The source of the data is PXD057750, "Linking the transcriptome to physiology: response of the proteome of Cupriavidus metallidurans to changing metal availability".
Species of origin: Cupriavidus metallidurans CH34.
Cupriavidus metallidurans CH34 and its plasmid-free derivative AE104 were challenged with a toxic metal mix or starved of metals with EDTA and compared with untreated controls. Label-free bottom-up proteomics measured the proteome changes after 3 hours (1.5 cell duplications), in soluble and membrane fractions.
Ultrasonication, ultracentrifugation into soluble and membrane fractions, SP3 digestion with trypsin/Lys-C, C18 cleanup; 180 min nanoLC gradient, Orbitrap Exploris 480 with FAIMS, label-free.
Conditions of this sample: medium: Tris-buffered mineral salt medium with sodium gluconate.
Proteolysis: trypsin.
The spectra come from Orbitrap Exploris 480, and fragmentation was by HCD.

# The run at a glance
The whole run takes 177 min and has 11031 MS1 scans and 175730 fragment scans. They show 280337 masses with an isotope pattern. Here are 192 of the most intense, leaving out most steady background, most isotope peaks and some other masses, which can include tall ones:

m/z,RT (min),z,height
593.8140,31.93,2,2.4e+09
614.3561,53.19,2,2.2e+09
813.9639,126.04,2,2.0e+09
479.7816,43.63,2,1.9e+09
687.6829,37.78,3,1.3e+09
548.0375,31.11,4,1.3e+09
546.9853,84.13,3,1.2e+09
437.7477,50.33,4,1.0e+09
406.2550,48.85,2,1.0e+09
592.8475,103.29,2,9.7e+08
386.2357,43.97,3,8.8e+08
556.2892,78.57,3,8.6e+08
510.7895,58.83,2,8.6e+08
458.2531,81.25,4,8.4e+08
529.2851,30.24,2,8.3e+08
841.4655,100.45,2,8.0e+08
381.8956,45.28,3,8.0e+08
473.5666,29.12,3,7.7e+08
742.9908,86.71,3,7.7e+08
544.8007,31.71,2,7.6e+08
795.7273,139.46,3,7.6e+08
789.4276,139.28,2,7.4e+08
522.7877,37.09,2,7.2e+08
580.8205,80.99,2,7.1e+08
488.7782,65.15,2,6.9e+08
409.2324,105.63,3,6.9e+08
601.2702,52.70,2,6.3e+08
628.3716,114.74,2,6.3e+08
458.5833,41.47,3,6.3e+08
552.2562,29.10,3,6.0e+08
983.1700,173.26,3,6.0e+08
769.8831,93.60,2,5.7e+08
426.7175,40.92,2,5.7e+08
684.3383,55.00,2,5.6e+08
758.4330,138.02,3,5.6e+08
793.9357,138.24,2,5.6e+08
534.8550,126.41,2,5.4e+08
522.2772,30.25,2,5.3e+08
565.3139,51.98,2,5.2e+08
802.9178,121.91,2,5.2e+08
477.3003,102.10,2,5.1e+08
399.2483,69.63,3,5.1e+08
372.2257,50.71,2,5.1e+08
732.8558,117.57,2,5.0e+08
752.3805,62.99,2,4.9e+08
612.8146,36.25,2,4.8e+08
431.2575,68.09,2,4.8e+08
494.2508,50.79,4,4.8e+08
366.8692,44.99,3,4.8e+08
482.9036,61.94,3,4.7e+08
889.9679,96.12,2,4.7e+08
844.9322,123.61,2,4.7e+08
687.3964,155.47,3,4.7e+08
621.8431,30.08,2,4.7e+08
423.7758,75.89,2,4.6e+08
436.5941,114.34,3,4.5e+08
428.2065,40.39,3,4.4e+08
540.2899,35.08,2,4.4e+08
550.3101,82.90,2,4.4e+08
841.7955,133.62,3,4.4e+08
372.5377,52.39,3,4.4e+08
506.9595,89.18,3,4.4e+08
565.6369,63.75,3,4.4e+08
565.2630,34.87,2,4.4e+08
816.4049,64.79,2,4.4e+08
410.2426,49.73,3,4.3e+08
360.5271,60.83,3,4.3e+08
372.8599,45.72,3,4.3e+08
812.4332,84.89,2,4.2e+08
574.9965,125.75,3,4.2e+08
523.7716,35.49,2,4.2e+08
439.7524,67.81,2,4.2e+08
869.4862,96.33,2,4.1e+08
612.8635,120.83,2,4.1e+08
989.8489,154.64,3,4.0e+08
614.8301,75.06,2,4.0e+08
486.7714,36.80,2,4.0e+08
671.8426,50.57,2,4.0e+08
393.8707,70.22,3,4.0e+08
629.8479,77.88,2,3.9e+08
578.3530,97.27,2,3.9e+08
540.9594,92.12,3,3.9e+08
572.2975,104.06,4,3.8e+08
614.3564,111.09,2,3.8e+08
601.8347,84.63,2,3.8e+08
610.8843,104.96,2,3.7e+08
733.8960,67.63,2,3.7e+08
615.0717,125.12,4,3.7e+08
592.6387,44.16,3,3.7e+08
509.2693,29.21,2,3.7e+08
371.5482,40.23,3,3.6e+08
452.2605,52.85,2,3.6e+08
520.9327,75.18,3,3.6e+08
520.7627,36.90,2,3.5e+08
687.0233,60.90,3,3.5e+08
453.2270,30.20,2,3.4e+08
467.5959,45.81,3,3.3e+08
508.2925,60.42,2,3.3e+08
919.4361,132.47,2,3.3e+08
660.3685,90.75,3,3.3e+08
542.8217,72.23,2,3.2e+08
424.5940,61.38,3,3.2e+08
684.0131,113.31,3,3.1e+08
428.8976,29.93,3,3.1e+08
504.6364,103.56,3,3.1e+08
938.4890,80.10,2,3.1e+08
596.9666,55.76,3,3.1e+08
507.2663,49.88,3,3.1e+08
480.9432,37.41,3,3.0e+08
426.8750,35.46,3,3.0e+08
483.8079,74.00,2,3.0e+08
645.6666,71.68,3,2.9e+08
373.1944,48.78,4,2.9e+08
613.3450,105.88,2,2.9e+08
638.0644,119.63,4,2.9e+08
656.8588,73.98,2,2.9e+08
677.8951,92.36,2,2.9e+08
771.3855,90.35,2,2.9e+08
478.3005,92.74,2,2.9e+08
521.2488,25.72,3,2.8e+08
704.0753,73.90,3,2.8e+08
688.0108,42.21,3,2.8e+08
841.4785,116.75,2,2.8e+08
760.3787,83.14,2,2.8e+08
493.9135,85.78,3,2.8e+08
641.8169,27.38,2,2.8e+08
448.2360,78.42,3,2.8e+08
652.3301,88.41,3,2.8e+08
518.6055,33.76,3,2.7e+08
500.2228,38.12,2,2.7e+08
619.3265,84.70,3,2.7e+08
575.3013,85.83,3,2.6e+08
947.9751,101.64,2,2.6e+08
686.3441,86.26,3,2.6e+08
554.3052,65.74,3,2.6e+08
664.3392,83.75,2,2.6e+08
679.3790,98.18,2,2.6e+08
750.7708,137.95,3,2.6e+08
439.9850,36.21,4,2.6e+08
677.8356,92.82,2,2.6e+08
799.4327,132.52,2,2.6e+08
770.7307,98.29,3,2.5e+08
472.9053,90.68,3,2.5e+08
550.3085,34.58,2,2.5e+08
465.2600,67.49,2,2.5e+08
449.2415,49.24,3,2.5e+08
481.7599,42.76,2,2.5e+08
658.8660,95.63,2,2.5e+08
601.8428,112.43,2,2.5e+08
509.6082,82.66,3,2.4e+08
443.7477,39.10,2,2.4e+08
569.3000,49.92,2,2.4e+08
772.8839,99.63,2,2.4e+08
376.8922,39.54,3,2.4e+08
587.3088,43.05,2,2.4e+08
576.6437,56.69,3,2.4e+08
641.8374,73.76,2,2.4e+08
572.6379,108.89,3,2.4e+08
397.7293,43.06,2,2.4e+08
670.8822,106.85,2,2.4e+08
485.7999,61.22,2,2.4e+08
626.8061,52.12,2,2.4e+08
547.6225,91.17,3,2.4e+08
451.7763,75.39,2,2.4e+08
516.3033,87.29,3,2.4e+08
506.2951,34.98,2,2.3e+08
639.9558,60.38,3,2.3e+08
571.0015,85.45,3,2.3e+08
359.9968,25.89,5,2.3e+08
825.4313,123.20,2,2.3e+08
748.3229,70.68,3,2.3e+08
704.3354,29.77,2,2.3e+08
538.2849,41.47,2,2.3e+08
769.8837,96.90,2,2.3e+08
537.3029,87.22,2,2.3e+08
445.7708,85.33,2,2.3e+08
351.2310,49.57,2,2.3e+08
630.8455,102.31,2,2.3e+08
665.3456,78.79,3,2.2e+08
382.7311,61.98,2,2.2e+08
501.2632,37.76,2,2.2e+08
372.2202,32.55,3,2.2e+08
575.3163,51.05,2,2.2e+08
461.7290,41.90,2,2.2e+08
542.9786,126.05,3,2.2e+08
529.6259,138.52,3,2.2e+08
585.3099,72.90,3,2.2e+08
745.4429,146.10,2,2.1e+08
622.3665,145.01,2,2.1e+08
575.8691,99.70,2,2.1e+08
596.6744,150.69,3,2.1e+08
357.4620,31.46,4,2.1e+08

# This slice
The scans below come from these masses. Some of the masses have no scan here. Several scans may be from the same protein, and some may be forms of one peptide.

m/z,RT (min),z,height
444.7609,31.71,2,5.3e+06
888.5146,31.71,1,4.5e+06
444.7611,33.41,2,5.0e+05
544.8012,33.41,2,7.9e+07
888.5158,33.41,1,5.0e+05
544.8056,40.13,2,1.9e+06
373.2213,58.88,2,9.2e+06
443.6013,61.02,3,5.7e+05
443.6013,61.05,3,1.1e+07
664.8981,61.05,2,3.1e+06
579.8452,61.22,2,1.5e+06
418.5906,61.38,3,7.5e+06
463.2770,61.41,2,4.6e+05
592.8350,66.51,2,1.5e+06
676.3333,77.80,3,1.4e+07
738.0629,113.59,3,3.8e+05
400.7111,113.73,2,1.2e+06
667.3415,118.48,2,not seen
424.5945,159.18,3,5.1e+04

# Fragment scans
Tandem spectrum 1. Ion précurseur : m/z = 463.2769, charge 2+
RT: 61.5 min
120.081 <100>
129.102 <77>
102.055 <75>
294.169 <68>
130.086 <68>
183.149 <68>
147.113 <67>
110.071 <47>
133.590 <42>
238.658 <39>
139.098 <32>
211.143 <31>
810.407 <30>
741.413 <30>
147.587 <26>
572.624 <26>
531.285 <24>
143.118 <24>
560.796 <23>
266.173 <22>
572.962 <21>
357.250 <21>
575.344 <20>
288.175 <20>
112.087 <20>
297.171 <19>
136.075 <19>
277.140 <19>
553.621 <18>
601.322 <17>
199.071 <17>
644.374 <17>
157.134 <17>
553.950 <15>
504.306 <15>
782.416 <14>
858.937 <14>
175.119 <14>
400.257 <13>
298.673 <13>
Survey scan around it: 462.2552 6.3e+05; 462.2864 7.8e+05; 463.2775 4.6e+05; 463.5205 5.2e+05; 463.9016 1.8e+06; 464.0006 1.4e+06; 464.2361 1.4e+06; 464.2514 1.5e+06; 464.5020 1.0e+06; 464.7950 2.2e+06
Plausible peptides: {"AIPDLLAGR": 0.65, "something else": 0.35}
Peak annotations: {"imm R-NH3": 112.087, "a2": 157.134, "y1": 175.119, "y6": 644.374, "y7": 741.413}

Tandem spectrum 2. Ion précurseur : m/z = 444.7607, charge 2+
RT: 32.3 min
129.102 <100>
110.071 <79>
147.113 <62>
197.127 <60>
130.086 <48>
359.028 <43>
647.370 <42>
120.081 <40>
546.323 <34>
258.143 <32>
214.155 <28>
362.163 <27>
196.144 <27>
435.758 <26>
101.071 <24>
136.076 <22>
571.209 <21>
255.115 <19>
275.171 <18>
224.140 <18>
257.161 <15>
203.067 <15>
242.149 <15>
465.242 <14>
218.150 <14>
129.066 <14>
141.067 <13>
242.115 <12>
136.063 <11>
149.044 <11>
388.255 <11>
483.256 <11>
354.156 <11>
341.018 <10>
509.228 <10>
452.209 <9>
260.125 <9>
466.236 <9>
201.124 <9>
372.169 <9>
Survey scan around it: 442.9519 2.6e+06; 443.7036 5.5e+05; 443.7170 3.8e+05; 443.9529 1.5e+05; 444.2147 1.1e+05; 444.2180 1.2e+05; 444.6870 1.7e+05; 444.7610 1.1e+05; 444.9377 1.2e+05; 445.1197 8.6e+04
Plausible peptides: {"QLTGTLQK": 0.99}
Peak annotations: {"a1": 101.071, "y1-H2O": 129.102, "y1-NH3": 130.086, "y1": 147.113, "a2": 214.155, "b2-H2O": 224.140, "TGT-H2O internal": 242.115, "b2": 242.149, "y2-H2O": 257.161, "y2-NH3": 258.143, "TGT internal": 260.125, "y2": 275.171, "y3": 388.255, "p-H2O++": 435.758, "b5-H2O": 483.256, "y5": 546.323, "y6": 647.370}

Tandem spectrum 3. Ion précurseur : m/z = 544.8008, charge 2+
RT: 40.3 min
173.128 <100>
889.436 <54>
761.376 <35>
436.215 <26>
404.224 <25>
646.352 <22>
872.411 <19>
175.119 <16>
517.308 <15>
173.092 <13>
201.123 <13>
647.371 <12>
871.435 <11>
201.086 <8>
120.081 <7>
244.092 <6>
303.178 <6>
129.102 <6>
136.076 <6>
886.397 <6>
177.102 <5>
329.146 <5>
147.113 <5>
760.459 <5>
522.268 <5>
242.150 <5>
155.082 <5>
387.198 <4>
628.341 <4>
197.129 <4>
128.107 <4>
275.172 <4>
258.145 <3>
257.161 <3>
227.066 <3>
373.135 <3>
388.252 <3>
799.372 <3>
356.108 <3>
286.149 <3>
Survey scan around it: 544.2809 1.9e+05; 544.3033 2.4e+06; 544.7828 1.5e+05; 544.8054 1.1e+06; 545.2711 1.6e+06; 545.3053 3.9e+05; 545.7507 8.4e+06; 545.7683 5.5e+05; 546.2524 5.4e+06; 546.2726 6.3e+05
Against scan 2, the neutral mass is about 200.08 Da heavier. Recurring here: scan 2's y1, y2, y3 and y6.
Plausible peptides: {"AEQLTGTLQK": 0.90}
Peak annotations: {"y1-H2O": 129.102, "y1": 147.113, "a2": 173.092, "b2": 201.086, "y2-H2O": 257.161, "y2-NH3": 258.145, "y2": 275.172, "b3": 329.146, "y3": 388.252, "y6": 647.371, "y7": 760.459}

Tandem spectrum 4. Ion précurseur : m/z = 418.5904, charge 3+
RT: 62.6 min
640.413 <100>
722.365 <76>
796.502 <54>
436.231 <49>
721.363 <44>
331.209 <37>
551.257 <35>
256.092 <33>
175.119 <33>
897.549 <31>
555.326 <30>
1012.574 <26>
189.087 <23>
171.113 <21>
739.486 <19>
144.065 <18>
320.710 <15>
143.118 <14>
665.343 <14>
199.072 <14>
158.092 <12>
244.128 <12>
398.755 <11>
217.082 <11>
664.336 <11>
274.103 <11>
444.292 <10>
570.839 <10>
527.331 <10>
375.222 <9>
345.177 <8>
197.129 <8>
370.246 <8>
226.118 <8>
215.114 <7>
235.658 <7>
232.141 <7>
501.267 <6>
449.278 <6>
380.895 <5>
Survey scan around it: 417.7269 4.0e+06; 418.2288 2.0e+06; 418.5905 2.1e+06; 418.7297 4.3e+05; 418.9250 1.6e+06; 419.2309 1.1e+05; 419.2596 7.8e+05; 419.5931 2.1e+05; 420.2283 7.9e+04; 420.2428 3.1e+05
Plausible peptides: {"IKDTGVIT(-18.01)LGVR": 0.90}
Peak annotations: {"LG-CO internal": 143.118, "y1-NH3": 158.092, "LG internal": 171.113, "y1": 175.119, "DT-CO internal": 189.087, "IT(-18.01) internal": 197.129, "DT-H2O internal": 199.072, "DT internal": 217.082, "KD internal": 244.128, "DTG-H2O internal": 256.092, "DTG internal": 274.103, "y6++": 320.710, "y3": 331.209, "KDT internal": 345.177, "y7++": 370.246, "y11+++": 380.895, "y8++": 398.755, "y4": 444.292, "y9++": 449.278, "y5": 527.331, "y11++": 570.839, "y6": 640.413, "y7": 739.486, "y8": 796.502, "y9": 897.549, "y10": 1012.574}

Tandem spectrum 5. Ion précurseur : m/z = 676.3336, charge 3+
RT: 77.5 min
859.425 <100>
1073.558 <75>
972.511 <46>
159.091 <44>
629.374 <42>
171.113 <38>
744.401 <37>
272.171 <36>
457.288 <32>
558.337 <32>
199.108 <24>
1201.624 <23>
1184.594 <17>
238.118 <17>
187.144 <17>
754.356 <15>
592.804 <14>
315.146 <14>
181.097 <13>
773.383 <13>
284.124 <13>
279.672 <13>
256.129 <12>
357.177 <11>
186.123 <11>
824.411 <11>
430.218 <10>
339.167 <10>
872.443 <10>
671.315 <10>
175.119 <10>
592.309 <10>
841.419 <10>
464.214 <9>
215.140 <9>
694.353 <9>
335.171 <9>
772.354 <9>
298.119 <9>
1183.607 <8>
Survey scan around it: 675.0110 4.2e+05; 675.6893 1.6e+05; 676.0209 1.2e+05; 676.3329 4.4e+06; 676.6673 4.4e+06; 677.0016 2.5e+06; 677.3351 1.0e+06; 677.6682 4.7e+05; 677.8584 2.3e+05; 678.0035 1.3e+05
Plausible peptides: no reliable match

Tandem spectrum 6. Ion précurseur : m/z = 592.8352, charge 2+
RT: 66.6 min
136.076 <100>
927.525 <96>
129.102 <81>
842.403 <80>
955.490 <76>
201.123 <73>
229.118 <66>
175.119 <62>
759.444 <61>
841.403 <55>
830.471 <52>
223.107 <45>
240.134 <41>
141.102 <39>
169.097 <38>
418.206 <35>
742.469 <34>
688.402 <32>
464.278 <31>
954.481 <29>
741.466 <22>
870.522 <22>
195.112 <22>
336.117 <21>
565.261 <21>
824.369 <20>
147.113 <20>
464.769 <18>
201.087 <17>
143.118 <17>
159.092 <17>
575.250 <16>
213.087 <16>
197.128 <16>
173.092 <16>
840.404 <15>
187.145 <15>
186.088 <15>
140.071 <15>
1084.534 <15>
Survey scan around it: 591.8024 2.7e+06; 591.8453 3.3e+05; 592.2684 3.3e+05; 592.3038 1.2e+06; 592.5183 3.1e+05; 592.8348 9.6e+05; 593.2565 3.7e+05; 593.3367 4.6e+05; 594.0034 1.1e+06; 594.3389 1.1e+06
Plausible peptides: {"GTVPAASLEAIR": 0.90}
Peak annotations: {"y1": 175.119, "b3-H2O": 240.134, "y6": 688.402, "y7": 759.444, "y8": 830.471, "y9": 927.525}

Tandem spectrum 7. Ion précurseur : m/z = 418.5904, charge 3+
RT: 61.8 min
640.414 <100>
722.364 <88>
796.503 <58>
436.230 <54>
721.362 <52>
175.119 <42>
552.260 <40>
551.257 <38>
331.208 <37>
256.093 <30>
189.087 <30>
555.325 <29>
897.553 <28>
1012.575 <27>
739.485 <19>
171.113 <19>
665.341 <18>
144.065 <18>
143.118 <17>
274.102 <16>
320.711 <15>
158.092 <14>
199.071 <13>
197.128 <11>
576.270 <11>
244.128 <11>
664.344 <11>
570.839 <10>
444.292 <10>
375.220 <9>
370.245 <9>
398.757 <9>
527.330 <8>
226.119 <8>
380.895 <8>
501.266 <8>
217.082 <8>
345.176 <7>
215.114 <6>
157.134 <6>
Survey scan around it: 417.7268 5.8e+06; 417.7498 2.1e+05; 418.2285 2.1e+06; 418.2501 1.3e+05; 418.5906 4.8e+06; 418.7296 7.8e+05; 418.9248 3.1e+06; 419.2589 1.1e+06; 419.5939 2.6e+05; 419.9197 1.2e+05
The same precursor as scan 4. The peaks in common include that scan's y7, y7++, y8, y8++, y9, y10, y11++ and y11+++.
Plausible peptides: {"IKDTGVIT(-18.01)LGVR": 0.90}
Peak annotations: {"LG-CO internal": 143.118, "y1-NH3": 158.092, "LG internal": 171.113, "y1": 175.119, "DT-CO internal": 189.087, "IT(-18.01) internal": 197.128, "DT-H2O internal": 199.071, "DT internal": 217.082, "KD internal": 244.128, "DTG-H2O internal": 256.093, "DTG internal": 274.102, "y6++": 320.711, "y3": 331.208, "KDT internal": 345.176, "y7++": 370.245, "y11+++": 380.895, "y8++": 398.757, "y4": 444.292, "y5": 527.330, "y11++": 570.839, "y6": 640.414, "y7": 739.485, "y8": 796.503, "y9": 897.553, "y10": 1012.575}

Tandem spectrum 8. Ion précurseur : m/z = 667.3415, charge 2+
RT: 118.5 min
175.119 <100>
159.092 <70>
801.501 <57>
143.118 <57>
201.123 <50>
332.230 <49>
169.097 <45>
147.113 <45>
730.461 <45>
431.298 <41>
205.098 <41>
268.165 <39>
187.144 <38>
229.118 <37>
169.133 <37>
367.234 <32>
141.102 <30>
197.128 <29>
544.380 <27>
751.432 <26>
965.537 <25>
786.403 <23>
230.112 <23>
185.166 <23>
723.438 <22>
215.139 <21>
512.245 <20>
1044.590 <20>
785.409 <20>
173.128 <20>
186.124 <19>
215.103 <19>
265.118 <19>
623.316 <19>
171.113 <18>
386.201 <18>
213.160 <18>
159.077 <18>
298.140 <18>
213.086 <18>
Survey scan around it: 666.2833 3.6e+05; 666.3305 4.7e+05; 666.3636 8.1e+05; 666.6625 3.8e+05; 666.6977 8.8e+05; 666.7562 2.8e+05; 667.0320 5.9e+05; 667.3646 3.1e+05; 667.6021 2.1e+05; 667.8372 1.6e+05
Plausible peptides: no confident match

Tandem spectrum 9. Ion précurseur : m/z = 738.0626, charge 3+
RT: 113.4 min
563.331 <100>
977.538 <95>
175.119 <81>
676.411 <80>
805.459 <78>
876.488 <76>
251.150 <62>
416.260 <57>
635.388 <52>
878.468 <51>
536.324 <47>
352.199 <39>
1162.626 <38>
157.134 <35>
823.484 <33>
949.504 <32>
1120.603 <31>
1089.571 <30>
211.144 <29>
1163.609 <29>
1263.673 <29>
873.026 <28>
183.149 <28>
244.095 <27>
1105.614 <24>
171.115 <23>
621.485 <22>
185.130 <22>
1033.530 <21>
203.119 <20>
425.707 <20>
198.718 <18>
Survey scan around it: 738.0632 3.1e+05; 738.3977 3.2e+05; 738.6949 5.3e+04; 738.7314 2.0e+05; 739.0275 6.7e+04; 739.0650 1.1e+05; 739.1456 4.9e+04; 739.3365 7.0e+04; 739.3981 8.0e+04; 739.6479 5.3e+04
Plausible peptides: {"LHTIAVQDATGQTAELFGALR": 0.99}
Peak annotations: {"IA-CO internal": 157.134, "y1": 175.119, "IA internal": 185.130, "QD internal": 244.095, "b2": 251.150, "b3": 352.199, "y4": 416.260, "b5": 536.324, "y5": 563.331, "b6": 635.388, "y6": 676.411, "y7": 805.459, "y8": 876.488, "b8": 878.468, "b9": 949.504, "y9": 977.538, "b10-NH3": 1033.530, "b11-H2O": 1089.571, "y10": 1105.614, "y11": 1162.626, "y12": 1263.673}

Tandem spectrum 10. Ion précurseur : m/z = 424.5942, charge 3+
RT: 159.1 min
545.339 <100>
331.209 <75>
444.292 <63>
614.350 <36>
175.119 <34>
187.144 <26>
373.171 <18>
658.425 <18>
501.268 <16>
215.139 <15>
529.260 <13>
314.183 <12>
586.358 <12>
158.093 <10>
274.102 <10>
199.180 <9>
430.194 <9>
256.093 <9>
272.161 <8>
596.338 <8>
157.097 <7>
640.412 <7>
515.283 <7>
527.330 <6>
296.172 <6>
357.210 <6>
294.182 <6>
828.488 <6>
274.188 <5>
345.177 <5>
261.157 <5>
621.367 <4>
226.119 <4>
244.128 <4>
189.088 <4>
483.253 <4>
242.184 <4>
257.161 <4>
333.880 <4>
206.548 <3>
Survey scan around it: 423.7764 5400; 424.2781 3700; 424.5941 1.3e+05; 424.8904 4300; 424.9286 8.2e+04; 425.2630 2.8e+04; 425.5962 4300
Against scan 4, this peptide measures about 18.01 Da heavier. The peaks in common include that scan's y1, y3 and y4. Shifted by that mass: scan 4's y5 to 545.339, y6 to 658.425.
Plausible peptides: {"IKDTGVITLGVR": 0.99}
Peak annotations: {"GV internal": 157.097, "y1-NH3": 158.093, "y1": 175.119, "IT-CO internal": 187.144, "IT internal": 215.139, "b2": 242.184, "KD internal": 244.128, "DTG-H2O internal": 256.093, "y2-NH3": 257.161, "TLG internal": 272.161, "DTG internal": 274.102, "y2": 274.188, "y3-NH3": 314.183, "y3": 331.209, "KDT internal": 345.177, "b3": 357.210, "DTGV internal": 373.171, "y4": 444.292, "b5": 515.283, "y5-H2O": 527.330, "y5": 545.339, "a6": 586.358, "b6-H2O": 596.338, "b6": 614.350, "y6-H2O": 640.412, "y6": 658.425, "b8": 828.488}

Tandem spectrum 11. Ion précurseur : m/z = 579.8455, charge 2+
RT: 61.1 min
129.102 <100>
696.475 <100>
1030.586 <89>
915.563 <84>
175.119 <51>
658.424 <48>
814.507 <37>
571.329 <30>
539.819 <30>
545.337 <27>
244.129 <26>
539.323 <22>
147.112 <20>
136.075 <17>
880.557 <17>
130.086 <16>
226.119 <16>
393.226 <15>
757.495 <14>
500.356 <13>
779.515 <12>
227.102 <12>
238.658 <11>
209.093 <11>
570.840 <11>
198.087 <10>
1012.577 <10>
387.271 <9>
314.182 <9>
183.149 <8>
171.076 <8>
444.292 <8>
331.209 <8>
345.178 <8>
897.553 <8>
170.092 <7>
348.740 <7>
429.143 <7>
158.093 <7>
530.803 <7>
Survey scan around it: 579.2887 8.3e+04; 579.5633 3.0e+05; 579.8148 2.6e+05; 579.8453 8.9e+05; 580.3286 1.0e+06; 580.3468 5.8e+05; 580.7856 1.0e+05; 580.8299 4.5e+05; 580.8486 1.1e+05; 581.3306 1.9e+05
Relative to scan 10, this peptide measures about 113.08 Da lighter. Shared peaks include scan 10's y1, y3, y4, y5 and y6. Moved by the same mass: scan 10's b3 to 244.129 (b2 here).
Plausible peptides: {"KDTGVITLGVR": 0.99}
Peak annotations: {"y1-NH3": 158.093, "y1": 175.119, "b2-H2O": 226.119, "b2-NH3": 227.102, "b2": 244.129, "y3-NH3": 314.182, "y3": 331.209, "b3": 345.178, "y4": 444.292, "y5": 545.337, "p-H2O++": 570.840, "p-NH3++": 571.329, "y6": 658.424, "y7": 757.495, "y8": 814.507, "y9-H2O": 897.553, "y9": 915.563, "y10-H2O": 1012.577, "y10": 1030.586}

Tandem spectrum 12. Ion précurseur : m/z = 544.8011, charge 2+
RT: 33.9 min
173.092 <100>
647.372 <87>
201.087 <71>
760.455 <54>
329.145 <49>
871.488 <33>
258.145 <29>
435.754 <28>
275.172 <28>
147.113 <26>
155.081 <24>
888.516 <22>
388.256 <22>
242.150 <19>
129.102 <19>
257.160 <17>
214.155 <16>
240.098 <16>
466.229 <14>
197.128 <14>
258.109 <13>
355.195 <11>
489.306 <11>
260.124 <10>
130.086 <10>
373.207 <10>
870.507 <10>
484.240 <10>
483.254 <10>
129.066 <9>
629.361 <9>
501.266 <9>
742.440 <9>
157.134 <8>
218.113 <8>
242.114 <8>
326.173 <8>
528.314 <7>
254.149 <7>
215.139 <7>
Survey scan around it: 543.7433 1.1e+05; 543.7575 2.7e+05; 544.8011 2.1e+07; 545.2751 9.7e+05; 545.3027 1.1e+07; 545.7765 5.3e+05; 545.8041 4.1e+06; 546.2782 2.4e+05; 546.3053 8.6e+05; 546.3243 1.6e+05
The same precursor as scan 3, but 6 min earlier. Recurring here: that scan's b2, b3, y1, y2, y3, y6 and y7.
Plausible peptides: {"AEQLTGTLQK": 0.99}
Peak annotations: {"y1-H2O": 129.102, "y1-NH3": 130.086, "y1": 147.113, "a2": 173.092, "LT-H2O internal": 197.128, "b2": 201.087, "QL-CO internal": 214.155, "LT internal": 215.139, "EQ-H2O internal": 240.098, "TGT-H2O internal": 242.114, "QL internal": 242.150, "y2-H2O": 257.160, "EQ internal": 258.109, "y2-NH3": 258.145, "TGT internal": 260.124, "y2": 275.172, "b3": 329.145, "LTGT internal": 373.207, "y3": 388.256, "y8-H2O++": 435.754, "y4": 489.306, "y5-H2O": 528.314, "y6-H2O": 629.361, "y6": 647.372, "y7-H2O": 742.440, "y7": 760.455, "y8-H2O": 870.507, "y8-NH3": 871.488, "y8": 888.516}

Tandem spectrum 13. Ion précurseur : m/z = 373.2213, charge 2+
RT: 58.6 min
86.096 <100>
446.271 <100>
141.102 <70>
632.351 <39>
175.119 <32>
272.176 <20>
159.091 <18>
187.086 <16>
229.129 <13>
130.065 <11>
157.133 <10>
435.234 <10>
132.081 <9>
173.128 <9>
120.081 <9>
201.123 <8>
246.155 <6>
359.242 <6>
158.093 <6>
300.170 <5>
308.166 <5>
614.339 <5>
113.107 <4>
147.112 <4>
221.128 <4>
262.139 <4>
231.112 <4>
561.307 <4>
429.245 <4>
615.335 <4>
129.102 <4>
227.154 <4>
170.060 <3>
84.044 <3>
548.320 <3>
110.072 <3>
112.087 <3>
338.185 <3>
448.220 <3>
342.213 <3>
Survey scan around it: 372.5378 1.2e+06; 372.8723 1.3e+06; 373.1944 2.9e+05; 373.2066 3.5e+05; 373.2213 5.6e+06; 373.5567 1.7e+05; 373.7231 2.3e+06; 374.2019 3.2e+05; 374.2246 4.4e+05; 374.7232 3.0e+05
Plausible peptides: unknown

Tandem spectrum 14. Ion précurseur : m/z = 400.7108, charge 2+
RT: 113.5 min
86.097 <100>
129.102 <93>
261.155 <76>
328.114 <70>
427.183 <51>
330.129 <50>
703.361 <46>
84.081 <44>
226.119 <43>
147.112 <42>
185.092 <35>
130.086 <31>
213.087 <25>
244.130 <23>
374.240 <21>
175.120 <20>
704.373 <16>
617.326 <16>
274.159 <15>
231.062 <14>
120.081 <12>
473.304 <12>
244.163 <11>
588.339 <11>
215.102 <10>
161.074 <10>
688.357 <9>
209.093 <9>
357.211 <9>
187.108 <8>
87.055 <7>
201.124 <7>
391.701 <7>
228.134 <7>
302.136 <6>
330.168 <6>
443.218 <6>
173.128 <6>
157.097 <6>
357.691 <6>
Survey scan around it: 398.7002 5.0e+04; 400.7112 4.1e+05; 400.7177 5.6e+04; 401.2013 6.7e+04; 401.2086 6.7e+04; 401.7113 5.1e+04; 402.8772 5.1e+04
Plausible peptides: no peptide assigned

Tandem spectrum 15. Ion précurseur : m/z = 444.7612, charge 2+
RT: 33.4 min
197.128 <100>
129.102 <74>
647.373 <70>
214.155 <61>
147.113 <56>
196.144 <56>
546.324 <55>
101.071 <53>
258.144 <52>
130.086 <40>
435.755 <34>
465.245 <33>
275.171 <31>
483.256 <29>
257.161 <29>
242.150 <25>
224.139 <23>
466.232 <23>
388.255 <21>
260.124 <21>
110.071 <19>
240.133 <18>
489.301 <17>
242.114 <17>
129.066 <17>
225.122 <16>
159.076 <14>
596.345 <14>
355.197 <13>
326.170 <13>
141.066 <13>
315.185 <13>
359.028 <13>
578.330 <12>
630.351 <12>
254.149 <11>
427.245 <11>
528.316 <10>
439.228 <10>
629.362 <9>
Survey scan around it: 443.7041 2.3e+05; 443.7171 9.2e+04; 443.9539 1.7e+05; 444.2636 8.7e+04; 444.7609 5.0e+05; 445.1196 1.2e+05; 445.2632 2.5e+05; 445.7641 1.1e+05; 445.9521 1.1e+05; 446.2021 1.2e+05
The same precursor as scan 2. Recurring here: scan 2's b2, y1, y2, y3, y5 and y6.
Plausible peptides: {"QLTGTLQK": 0.99}
Peak annotations: {"a1": 101.071, "y1-H2O": 129.102, "y1-NH3": 130.086, "TG-H2O internal": 141.066, "y1": 147.113, "TG internal": 159.076, "a2": 214.155, "b2-H2O": 224.139, "b2-NH3": 225.122, "TGT-H2O internal": 242.114, "b2": 242.150, "y2-H2O": 257.161, "y2-NH3": 258.144, "TGT internal": 260.124, "y2": 275.171, "y6-H2O++": 315.185, "b3-NH3": 326.170, "y3": 388.255, "p-H2O++": 435.755, "b5-H2O": 483.256, "y4": 489.301, "y5-H2O": 528.316, "y5": 546.324, "b6-H2O": 596.345, "y6-H2O": 629.362, "y6-NH3": 630.351, "y6": 647.373}

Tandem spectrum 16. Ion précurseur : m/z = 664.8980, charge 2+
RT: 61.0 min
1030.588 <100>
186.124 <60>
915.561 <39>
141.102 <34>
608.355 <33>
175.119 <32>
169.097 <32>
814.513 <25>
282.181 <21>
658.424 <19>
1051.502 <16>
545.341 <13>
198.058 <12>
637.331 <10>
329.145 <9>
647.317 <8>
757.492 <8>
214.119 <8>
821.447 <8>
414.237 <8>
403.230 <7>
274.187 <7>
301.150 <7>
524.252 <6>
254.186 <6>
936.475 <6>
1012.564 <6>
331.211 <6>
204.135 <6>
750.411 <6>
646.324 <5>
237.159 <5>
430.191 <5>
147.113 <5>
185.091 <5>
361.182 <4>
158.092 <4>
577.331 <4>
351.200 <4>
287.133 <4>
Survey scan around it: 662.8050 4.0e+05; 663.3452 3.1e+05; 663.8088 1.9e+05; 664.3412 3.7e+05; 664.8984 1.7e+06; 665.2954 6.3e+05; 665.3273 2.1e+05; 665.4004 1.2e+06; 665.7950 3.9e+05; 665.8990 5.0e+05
Relative to scan 10, this peptide measures about 57.02 Da heavier. Recurring here: scan 10's y1, y2, y3, y5 and y6. Shifted by that mass: scan 10's b3 to 414.237.
Plausible peptides: {"IK(+57.02)DTGVITLGVR": 0.85, "something else": 0.15}
Peak annotations: {"y1-NH3": 158.092, "y1": 175.119, "y2": 274.187, "b2-NH3": 282.181, "K(+57.02)D internal": 301.150, "y3": 331.211, "b3": 414.237, "y5": 545.341, "y11++": 608.355, "y6": 658.424, "y7": 757.492, "y8": 814.513, "y9": 915.561, "y10": 1030.588}

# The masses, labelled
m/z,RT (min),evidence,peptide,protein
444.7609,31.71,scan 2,QLTGTLQK,gltI
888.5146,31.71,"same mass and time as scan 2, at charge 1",QLTGTLQK,gltI
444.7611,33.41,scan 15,QLTGTLQK,gltI
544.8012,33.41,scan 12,AEQLTGTLQK,gltI
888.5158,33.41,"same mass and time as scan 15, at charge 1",QLTGTLQK,gltI
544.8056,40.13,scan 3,AEQLTGTLQK,gltI
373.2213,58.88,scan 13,unknown,-
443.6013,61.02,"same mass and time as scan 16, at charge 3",IK(+57.02)DTGVITLGVR,gltI
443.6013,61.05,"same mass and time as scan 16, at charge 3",IK(+57.02)DTGVITLGVR,gltI
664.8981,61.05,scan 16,IK(+57.02)DTGVITLGVR,gltI
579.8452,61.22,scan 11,KDTGVITLGVR,gltI
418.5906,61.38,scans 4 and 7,IKDTGVIT(-18.01)LGVR,gltI
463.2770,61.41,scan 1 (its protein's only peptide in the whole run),AIPDLLAGR (uncertain),"nagH, if the peptide is right (rests on one peptide)"
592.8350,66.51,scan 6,GTVPAASLEAIR,Alkylhydroperoxidase AhpD core (Q1LMZ0)
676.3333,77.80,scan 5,unknown,-
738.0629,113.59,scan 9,LHTIAVQDATGQTAELFGALR,Alkylhydroperoxidase AhpD core (Q1LMZ0)
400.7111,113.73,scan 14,unknown,-
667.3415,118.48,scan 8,unknown,-
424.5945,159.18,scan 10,IKDTGVITLGVR,gltI

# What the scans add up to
- Scans 2, 3, 4, 7, 10, 11, 12, 15 and 16: 4 peptides of Glutamate and aspartate transporter subunit periplasmic-binding component of ABC superfamily (gltI, Q1LRE1). These scans cover residues 23-44 of its 299 residues.
- Scans 6 and 9: 2 peptides of Alkylhydroperoxidase AhpD core (Rmet_1603, Q1LMZ0). These scans cover residues 5-25 and 129-140 of its 179 residues.